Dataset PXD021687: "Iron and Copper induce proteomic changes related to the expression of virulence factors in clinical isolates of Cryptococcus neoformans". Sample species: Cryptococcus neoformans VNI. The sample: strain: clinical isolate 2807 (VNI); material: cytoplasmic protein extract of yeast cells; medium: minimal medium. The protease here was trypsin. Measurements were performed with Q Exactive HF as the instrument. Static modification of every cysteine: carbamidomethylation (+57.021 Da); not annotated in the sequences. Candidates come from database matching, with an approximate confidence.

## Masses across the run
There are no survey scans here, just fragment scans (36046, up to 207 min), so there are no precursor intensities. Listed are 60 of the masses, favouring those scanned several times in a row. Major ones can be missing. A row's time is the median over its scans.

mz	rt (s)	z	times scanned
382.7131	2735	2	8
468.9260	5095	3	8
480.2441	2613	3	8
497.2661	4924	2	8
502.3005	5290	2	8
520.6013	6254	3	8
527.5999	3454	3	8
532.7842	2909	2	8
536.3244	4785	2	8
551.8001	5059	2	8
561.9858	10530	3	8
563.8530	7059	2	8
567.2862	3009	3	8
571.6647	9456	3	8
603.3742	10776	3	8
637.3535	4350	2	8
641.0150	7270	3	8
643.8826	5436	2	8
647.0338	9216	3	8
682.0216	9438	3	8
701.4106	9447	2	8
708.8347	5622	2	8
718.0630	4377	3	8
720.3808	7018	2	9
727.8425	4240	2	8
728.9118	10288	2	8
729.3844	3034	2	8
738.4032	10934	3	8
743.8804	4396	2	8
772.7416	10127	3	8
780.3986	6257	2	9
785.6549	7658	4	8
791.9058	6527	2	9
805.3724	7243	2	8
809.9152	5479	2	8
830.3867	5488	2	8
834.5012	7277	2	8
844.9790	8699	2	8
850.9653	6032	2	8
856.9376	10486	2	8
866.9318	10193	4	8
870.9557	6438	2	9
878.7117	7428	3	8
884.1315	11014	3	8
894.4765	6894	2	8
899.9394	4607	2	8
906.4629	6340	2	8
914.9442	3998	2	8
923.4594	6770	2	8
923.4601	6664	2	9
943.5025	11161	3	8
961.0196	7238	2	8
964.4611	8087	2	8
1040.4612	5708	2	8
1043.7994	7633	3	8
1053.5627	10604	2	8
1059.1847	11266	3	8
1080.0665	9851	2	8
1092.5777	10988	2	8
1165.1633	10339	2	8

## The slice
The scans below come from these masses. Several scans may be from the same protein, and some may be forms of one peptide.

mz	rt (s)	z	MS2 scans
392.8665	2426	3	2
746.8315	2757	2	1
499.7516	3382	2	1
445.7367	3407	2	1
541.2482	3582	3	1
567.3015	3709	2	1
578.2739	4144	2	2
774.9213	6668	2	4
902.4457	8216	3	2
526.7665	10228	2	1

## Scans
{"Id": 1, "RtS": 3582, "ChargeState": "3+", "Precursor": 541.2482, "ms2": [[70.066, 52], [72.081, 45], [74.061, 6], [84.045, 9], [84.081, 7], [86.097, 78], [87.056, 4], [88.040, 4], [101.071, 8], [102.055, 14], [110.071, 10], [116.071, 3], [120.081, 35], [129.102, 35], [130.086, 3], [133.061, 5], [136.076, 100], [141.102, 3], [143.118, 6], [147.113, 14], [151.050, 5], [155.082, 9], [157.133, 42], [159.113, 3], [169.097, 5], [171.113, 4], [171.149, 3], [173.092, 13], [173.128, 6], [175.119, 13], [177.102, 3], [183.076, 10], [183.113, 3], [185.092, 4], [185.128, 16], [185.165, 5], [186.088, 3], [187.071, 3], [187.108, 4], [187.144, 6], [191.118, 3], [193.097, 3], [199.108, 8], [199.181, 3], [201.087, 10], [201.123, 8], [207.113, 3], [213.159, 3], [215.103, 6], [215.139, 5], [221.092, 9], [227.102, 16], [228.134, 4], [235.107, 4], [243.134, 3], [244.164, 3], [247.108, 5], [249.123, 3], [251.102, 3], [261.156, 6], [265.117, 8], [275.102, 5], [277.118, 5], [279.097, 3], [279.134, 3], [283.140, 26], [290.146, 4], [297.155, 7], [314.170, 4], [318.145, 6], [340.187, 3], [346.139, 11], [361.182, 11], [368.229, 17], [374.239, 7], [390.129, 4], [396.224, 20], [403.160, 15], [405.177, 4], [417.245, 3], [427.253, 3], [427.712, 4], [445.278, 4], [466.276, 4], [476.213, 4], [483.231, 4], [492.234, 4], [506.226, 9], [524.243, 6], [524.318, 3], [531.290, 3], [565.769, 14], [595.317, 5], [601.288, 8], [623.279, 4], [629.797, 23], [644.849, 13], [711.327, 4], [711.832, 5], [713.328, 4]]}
Peak identities: [(175.119, "y(1)"), (466.276, "y(3)"), (595.317, "y(4)"), (427.712, "y(6)(2+)"), (492.234, "y(7)(2+)"), (565.769, "y(8)(2+)"), (601.288, "y(9)(2+)"), (629.797, "y(10)(2+)"), (711.327, "y(11)(2+)"), (201.087, "b(2)"), (483.231, "y(7)-18(2+)"), (183.076, "b(2)-18"), (346.139, "b(3)-18"), (403.160, "b(4)-18"), (102.055, "a(1)"), (173.092, "a(2)"), (405.177, "int(FEQ)"), (476.213, "int(AFEQ)"), (84.045, "immonium E-18"), (84.081, "immonium K-17"), (101.071, "immonium Q"), (120.081, "immonium F"), (136.076, "immonium Y"), (711.832, "y(11)(2+) M+1")]
Possible peptides: {"EAYGAFEQMEYKR": "99%"}
Source protein: leucine--tRNA ligase (CNAG_06123, J9VVR3)

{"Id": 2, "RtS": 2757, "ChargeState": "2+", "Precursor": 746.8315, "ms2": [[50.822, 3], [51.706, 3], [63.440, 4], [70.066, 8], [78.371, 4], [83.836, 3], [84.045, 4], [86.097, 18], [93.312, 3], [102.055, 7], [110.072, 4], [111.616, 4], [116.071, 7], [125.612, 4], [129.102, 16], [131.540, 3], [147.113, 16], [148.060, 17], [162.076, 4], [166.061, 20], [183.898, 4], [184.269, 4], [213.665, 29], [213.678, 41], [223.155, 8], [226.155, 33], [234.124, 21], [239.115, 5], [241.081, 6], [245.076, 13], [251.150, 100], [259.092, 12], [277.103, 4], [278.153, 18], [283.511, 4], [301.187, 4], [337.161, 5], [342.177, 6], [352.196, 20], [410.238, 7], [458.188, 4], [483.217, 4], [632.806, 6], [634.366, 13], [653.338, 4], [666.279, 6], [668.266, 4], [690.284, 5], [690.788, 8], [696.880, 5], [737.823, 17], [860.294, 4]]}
Peak identities: [(147.113, "y(1)"), (278.153, "y(2)"), (690.284, "y(11)(2+)"), (251.150, "b(2)"), (352.196, "b(3)"), (129.102, "y(1)-18"), (223.155, "a(2)"), (737.823, "parent-18(2+)"), (84.045, "immonium E-18"), (86.097, "immonium L/I"), (102.055, "immonium E"), (110.072, "immonium H"), (690.788, "y(11)(2+) M+1")]
Possible peptides: {"LHTCSTWAEEMK": "90%"}
Source protein: leucine--tRNA ligase (CNAG_06123, J9VVR3)

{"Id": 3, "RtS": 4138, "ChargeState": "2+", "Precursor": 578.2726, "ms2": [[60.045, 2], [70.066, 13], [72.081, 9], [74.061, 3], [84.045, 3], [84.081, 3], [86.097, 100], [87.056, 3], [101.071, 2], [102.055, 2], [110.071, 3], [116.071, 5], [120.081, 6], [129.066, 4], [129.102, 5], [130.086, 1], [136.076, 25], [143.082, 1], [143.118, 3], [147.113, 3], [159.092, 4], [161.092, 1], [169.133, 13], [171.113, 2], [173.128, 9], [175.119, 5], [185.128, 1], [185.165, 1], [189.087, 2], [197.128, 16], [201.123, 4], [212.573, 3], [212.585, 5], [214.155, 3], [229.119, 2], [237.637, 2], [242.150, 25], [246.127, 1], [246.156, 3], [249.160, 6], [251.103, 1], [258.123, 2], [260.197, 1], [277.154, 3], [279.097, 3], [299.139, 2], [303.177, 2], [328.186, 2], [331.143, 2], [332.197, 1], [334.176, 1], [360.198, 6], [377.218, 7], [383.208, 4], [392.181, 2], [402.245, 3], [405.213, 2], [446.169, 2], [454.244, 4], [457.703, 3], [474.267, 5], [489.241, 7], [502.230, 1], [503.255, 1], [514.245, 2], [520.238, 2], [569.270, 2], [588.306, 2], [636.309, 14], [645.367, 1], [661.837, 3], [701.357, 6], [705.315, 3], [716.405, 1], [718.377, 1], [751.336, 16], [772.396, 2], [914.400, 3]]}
Peak identities: [(175.119, "y(1)"), (246.156, "y(2)"), (360.198, "y(3)"), (489.241, "y(4)"), (636.309, "y(5)"), (751.336, "y(6)"), (914.400, "y(7)"), (457.703, "y(7)(2+)"), (514.245, "y(8)(2+)"), (129.066, "b(2)"), (242.150, "b(3)"), (405.213, "b(4)"), (520.238, "b(5)"), (502.230, "b(5)-18"), (101.071, "a(2)"), (214.155, "a(3)"), (377.218, "a(4)"), (569.270, "parent-18(2+)"), (143.118, "int(GL-28)"), (171.113, "int(GL)"), (249.160, "int(LY-28)"), (251.103, "int(YD-28)"), (277.154, "int(LY)"), (279.097, "int(YD)"), (334.176, "int(GLY)"), (392.181, "int(LYD)"), (84.045, "immonium E-18"), (86.097, "immonium L/I"), (87.056, "immonium N"), (102.055, "immonium E"), (120.081, "immonium F"), (136.076, "immonium Y")]
Possible peptides: {"AGLYDFENAR": "99%"}
Source protein: leucine--tRNA ligase (CNAG_06123, J9VVR3)

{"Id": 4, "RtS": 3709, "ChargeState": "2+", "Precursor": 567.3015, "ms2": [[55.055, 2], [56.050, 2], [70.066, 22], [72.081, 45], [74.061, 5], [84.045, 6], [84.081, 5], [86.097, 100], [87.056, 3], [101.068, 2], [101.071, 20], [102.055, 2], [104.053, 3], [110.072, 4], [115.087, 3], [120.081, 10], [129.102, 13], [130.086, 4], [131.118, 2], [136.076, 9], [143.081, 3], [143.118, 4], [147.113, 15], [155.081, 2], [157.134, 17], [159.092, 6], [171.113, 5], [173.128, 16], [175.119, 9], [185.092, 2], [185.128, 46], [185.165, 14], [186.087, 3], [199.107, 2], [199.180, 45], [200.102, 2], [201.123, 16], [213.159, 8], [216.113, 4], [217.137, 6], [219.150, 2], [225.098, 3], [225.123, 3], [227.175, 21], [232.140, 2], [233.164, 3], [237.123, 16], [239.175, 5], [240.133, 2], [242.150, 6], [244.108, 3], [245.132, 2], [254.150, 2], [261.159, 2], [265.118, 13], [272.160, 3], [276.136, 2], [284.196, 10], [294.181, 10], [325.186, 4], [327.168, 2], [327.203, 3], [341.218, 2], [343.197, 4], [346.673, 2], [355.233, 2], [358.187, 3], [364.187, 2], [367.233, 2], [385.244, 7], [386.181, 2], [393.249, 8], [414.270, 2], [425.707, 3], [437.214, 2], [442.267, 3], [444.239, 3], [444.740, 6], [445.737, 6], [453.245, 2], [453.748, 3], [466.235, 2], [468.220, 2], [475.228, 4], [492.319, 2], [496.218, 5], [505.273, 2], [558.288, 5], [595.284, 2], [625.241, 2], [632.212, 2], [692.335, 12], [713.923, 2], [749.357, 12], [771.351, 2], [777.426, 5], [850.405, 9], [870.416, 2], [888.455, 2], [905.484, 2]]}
Peak identities: [(175.119, "y(1)"), (437.214, "y(3)"), (595.284, "y(5)"), (692.335, "y(6)"), (346.673, "y(6)(2+)"), (749.357, "y(7)"), (850.405, "y(8)"), (425.707, "y(8)(2+)"), (185.128, "b(2)"), (284.196, "b(3)"), (385.244, "b(4)"), (442.267, "b(5)"), (466.235, "y(9)-18(2+)"), (367.233, "b(4)-18"), (157.134, "a(2)"), (414.270, "a(5)"), (143.118, "int(AV-28)"), (155.081, "int(GP)"), (171.113, "int(AV)"), (173.128, "int(VT-28)"), (185.092, "int(PS)"), (201.123, "int(VT)"), (254.150, "int(AVT-18)"), (272.160, "int(AVT)"), (70.066, "immonium P"), (72.081, "immonium V"), (74.061, "immonium T"), (86.097, "immonium L/I"), (120.081, "immonium F")]
Possible peptides: {"LAVTGPSAFDR": "99%"}
Source protein: leucine--tRNA ligase (CNAG_06123, J9VVR3)
Probable second peptide in the scan: LLQGNNVVFK, charge 2, m/z 566.33; its peaks: y(1) 147.113, b(2) 227.175, y(2) 294.181, b(3) 355.233, y(3) 393.249, y(4) 492.319, y(7) 777.426, y(8) 905.484

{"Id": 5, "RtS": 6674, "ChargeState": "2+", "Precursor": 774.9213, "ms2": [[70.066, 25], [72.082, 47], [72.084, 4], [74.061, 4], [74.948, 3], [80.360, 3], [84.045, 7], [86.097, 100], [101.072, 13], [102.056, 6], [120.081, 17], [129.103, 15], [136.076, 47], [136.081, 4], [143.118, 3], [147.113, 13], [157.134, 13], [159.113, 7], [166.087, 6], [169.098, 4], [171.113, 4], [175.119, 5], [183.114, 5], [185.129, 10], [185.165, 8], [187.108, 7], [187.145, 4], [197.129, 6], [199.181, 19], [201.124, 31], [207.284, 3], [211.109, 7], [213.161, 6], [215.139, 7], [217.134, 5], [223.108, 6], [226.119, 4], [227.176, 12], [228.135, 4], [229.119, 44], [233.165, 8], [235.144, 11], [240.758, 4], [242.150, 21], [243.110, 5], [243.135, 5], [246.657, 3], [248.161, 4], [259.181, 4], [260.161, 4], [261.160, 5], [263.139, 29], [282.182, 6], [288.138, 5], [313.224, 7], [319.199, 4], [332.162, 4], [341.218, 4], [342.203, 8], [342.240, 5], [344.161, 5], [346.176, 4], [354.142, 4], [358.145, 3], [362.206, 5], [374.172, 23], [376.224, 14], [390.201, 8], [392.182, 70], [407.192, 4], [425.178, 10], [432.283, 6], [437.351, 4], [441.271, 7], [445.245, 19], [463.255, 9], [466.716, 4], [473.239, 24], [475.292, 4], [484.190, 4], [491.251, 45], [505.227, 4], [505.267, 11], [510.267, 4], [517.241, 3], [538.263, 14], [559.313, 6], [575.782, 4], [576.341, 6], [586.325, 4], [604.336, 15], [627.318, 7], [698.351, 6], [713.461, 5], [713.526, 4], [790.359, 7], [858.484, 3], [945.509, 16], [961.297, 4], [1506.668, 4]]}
Peak identities: [(147.113, "y(1)"), (248.161, "y(2)"), (319.199, "y(3)"), (432.283, "y(4)"), (945.509, "y(9)"), (229.119, "b(2)"), (392.182, "b(3)"), (491.251, "b(4)"), (604.336, "b(5)"), (129.103, "y(1)-18"), (211.109, "b(2)-18"), (374.172, "b(3)-18"), (473.239, "b(4)-18"), (586.325, "b(5)-18"), (102.056, "a(1)"), (201.124, "a(2)"), (463.255, "a(4)"), (576.341, "a(5)"), (157.134, "int(LA-28)"), (185.129, "int(LA)"), (185.165, "int(VL-28)"), (213.161, "int(VL)"), (235.144, "int(VY-28)"), (263.139, "int(VY)"), (341.218, "int(GVLA)"), (358.145, "int(PME)"), (362.206, "int(VYV)"), (376.224, "int(YVL)"), (475.292, "int(VYVL)"), (627.318, "int(PMEGVL)"), (70.066, "immonium P"), (72.082, "immonium V"), (74.061, "immonium T"), (84.045, "immonium E-18"), (86.097, "immonium L/I"), (136.076, "immonium Y")]
Possible peptides: {"EVYVLPMEGVLATK": "99%"}
Source protein: leucine--tRNA ligase (CNAG_06123, J9VVR3)

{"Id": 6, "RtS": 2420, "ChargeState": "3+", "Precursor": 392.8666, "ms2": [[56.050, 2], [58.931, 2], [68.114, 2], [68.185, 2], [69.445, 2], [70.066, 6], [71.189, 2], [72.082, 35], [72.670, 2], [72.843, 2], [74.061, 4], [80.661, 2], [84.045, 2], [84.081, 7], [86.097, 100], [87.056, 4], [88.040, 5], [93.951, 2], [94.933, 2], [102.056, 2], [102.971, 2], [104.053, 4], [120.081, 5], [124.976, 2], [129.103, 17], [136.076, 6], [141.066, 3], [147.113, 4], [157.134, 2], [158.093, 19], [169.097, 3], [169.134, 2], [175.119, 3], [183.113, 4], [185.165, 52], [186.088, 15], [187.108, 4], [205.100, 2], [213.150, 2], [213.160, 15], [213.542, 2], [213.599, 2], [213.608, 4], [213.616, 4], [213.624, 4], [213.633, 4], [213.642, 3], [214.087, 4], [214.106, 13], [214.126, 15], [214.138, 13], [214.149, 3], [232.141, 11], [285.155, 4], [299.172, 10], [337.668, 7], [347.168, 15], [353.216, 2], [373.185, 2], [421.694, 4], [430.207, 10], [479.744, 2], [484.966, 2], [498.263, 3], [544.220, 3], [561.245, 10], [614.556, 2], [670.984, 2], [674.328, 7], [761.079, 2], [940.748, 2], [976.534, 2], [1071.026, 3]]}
Peak identities: no ion series assigned
Possible peptides: unidentified

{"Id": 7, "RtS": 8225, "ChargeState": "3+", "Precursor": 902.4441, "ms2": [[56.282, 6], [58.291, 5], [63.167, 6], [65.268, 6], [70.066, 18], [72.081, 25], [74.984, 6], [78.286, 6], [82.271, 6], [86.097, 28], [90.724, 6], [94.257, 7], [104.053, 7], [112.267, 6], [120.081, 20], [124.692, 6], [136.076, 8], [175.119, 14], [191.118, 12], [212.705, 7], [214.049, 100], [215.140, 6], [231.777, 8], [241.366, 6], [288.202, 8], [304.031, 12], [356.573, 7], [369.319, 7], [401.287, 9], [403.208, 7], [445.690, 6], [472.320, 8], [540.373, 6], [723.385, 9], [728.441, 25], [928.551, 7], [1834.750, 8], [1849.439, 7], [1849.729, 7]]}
Peak identities: [(175.119, "y(1)"), (288.202, "y(2)"), (401.287, "y(3)"), (472.320, "y(4)"), (728.441, "y(7)"), (928.551, "y(9)"), (215.140, "b(2)"), (72.081, "immonium V"), (86.097, "immonium L/I"), (120.081, "immonium F")]
Possible peptides: {"LTLADAGDDISDANFEETVANAAILR": "90%"}
Source protein: leucine--tRNA ligase (CNAG_06123, J9VVR3)

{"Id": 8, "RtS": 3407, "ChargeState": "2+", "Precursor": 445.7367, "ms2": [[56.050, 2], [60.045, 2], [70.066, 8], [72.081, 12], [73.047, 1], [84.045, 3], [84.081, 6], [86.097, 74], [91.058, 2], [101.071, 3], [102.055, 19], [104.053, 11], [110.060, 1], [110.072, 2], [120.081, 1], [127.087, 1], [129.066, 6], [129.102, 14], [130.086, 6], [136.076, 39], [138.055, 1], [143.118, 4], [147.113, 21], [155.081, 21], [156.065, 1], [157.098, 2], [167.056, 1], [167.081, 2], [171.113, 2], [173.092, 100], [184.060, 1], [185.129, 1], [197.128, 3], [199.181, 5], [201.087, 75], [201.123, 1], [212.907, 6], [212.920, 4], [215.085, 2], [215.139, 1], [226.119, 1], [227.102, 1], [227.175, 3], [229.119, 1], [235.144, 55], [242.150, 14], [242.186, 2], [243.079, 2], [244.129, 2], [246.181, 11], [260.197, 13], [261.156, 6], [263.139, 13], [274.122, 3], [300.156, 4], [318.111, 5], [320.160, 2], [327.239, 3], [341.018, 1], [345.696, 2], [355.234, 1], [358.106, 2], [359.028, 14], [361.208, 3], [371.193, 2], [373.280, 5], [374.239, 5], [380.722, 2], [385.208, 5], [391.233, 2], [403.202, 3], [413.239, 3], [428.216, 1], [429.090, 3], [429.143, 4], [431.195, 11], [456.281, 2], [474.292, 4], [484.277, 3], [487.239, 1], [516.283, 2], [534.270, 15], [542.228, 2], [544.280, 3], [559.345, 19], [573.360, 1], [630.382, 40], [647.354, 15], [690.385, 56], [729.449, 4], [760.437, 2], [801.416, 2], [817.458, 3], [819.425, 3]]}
Peak identities: [(147.113, "y(1)"), (260.197, "y(2)"), (373.280, "y(3)"), (559.345, "y(5)"), (690.385, "y(6)"), (345.696, "y(6)(2+)"), (819.425, "y(7)"), (201.087, "b(2)"), (129.102, "y(1)-18"), (130.086, "y(1)-17"), (242.186, "y(2)-18"), (801.416, "y(7)-18"), (429.143, "b(4)-18"), (173.092, "a(2)"), (185.129, "int(AL)"), (199.181, "int(LI-28)"), (227.175, "int(LI)"), (300.156, "int(DAL)"), (318.111, "int(MDA)"), (413.239, "int(DALI)"), (431.195, "int(MDAL)"), (84.045, "immonium E-18"), (84.081, "immonium K-17"), (86.097, "immonium L/I"), (102.055, "immonium E"), (104.053, "immonium M")]
Possible peptides: {"AEMDALIK": "99%"}
Source protein: leucine--tRNA ligase (CNAG_06123, J9VVR3)
Probable second peptide in the scan: AGLLCLNK, charge 2, m/z 444.75; its peaks: b(2) 129.066, b(3) 242.150, y(2) 261.156, b(4) 355.234, y(3) 374.239, y(4) 534.270, y(5) 647.354, y(6) 760.437, y(7) 817.458

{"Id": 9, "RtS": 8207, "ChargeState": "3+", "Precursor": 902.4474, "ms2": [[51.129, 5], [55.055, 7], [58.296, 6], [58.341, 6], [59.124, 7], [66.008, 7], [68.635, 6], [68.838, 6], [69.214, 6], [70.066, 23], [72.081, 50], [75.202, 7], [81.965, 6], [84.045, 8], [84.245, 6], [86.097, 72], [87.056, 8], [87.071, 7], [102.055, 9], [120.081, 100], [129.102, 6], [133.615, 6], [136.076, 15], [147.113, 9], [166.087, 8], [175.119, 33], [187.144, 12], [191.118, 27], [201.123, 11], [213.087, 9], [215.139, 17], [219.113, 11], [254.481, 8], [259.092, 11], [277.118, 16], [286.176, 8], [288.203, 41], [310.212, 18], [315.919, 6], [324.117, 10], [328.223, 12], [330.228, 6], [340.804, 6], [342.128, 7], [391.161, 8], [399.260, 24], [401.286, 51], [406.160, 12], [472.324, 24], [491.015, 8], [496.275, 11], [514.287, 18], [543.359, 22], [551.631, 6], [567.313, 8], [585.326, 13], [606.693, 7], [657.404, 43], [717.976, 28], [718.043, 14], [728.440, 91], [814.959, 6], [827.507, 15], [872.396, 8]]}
Same precursor as scan 7 and at about the same time. Shared peaks include that scan's b(2), y(1), y(2), y(3), y(4) and y(7).
Peak identities: [(175.119, "y(1)"), (288.203, "y(2)"), (401.286, "y(3)"), (472.324, "y(4)"), (543.359, "y(5)"), (657.404, "y(6)"), (728.440, "y(7)"), (827.507, "y(8)"), (215.139, "b(2)"), (328.223, "b(3)"), (399.260, "b(4)"), (514.287, "b(5)"), (585.326, "b(6)"), (872.396, "b(9)"), (310.212, "b(3)-18"), (496.275, "b(5)-18"), (567.313, "b(6)-18"), (187.144, "a(2)"), (201.123, "int(IS)"), (259.092, "int(EE)"), (277.118, "int(FE)"), (286.176, "int(TLA)"), (391.161, "int(NFE)"), (406.160, "int(FEE)"), (72.081, "immonium V"), (84.045, "immonium E-18"), (86.097, "immonium L/I"), (87.056, "immonium N"), (102.055, "immonium E"), (120.081, "immonium F")]
Possible peptides: {"LTLADAGDDISDANFEETVANAAILR": "99%"}
Source protein: leucine--tRNA ligase (CNAG_06123, J9VVR3)

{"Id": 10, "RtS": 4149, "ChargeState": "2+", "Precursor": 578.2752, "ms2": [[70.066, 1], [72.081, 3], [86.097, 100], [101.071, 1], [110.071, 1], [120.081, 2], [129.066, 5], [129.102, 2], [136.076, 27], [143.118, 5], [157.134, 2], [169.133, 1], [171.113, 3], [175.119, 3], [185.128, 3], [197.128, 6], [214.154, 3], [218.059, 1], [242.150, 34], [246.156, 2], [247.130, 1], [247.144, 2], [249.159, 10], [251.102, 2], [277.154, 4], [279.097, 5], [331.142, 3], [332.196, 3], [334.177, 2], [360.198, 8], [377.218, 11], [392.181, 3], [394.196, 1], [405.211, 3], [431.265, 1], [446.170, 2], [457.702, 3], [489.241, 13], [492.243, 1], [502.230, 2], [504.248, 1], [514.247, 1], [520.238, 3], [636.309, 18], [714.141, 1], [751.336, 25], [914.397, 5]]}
The same precursor as scan 3 and at about the same time. The peaks in common include scan 3's y(2), y(3), y(4), y(5), y(6), y(7), y(7)(2+) and y(8)(2+).
Peak identities: [(175.119, "y(1)"), (246.156, "y(2)"), (360.198, "y(3)"), (489.241, "y(4)"), (636.309, "y(5)"), (751.336, "y(6)"), (914.397, "y(7)"), (457.702, "y(7)(2+)"), (514.247, "y(8)(2+)"), (129.066, "b(2)"), (242.150, "b(3)"), (405.211, "b(4)"), (520.238, "b(5)"), (502.230, "b(5)-18"), (101.071, "a(2)"), (214.154, "a(3)"), (377.218, "a(4)"), (492.243, "a(5)"), (143.118, "int(GL-28)"), (171.113, "int(GL)"), (249.159, "int(LY-28)"), (251.102, "int(YD-28)"), (277.154, "int(LY)"), (279.097, "int(YD)"), (334.177, "int(GLY)"), (392.181, "int(LYD)"), (86.097, "immonium L/I"), (120.081, "immonium F"), (136.076, "immonium Y")]
Possible peptides: {"AGLYDFENAR": "99%"}
Source protein: leucine--tRNA ligase (CNAG_06123, J9VVR3)

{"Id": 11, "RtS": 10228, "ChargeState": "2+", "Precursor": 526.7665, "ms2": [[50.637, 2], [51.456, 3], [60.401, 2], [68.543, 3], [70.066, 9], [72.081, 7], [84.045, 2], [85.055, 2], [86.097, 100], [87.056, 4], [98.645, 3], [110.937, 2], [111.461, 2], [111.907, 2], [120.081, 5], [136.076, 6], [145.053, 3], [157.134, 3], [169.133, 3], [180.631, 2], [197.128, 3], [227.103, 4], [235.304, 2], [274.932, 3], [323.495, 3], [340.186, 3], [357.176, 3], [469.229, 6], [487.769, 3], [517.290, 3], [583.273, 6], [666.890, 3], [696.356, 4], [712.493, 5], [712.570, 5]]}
Peak identities: no ion series assigned
Possible peptides: unknown

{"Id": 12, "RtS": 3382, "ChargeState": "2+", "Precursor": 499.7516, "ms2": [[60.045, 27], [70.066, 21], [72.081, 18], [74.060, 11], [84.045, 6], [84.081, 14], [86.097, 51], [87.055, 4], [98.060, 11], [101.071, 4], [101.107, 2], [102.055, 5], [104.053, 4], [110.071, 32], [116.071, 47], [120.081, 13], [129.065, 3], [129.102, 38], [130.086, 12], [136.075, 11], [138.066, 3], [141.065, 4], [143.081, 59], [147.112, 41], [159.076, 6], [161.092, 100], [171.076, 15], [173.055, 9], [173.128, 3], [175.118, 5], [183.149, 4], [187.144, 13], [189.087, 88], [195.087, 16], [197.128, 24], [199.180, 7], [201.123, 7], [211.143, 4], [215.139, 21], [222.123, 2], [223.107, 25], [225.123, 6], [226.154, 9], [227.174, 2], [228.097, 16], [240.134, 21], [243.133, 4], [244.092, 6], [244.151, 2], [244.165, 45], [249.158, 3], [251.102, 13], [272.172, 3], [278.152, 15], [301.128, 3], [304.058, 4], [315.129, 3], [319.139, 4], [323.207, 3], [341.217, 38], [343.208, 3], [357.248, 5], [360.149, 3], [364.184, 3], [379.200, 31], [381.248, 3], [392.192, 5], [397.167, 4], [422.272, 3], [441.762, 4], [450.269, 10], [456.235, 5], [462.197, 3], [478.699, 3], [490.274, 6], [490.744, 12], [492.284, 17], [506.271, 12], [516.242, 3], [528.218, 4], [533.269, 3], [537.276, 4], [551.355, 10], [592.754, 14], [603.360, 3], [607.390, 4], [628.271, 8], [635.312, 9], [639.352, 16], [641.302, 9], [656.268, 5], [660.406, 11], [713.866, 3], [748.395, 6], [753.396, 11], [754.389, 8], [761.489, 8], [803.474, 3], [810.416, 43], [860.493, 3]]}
Peak identities: [(147.112, "y(1)"), (278.152, "y(2)"), (379.200, "y(3)"), (492.284, "y(4)"), (639.352, "y(5)"), (753.396, "y(6)"), (810.416, "y(7)"), (456.235, "y(8)(2+)"), (189.087, "b(2)"), (360.149, "b(4)"), (129.102, "y(1)-18"), (130.086, "y(1)-17"), (171.076, "b(2)-18"), (228.097, "b(3)-18"), (60.045, "a(1)"), (161.092, "a(2)"), (490.744, "parent-18(2+)"), (319.139, "int(GNF)"), (74.060, "immonium T"), (84.081, "immonium K-17"), (86.097, "immonium L/I"), (87.055, "immonium N"), (101.107, "immonium K"), (104.053, "immonium M"), (120.081, "immonium F")]
Possible peptides: {"STGNFLTMK": "99%"}
Source protein: leucine--tRNA ligase (CNAG_06123, J9VVR3)

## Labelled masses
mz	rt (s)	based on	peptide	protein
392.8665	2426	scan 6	unknown	-
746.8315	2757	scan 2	LHTCSTWAEEMK	leucine--tRNA ligase (J9VVR3)
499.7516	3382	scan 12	STGNFLTMK	leucine--tRNA ligase (J9VVR3)
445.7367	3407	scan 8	AEMDALIK	leucine--tRNA ligase (J9VVR3)
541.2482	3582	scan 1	EAYGAFEQMEYKR	leucine--tRNA ligase (J9VVR3)
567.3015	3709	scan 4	LAVTGPSAFDR	leucine--tRNA ligase (J9VVR3)
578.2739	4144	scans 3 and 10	AGLYDFENAR	leucine--tRNA ligase (J9VVR3)
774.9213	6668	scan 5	EVYVLPMEGVLATK	leucine--tRNA ligase (J9VVR3)
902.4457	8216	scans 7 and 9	LTLADAGDDISDANFEETVANAAILR	leucine--tRNA ligase (J9VVR3)
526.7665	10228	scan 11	unknown	-

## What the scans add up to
- Scans 1, 2, 3, 4, 5, 7, 8, 9, 10 and 12: 8 peptides of leucine--tRNA ligase (CNAG_06123, J9VVR3). These scans cover residues 412-425, 754-762, 775-812, 832-852, 856-865 and 1037-1047 of its 1114 residues.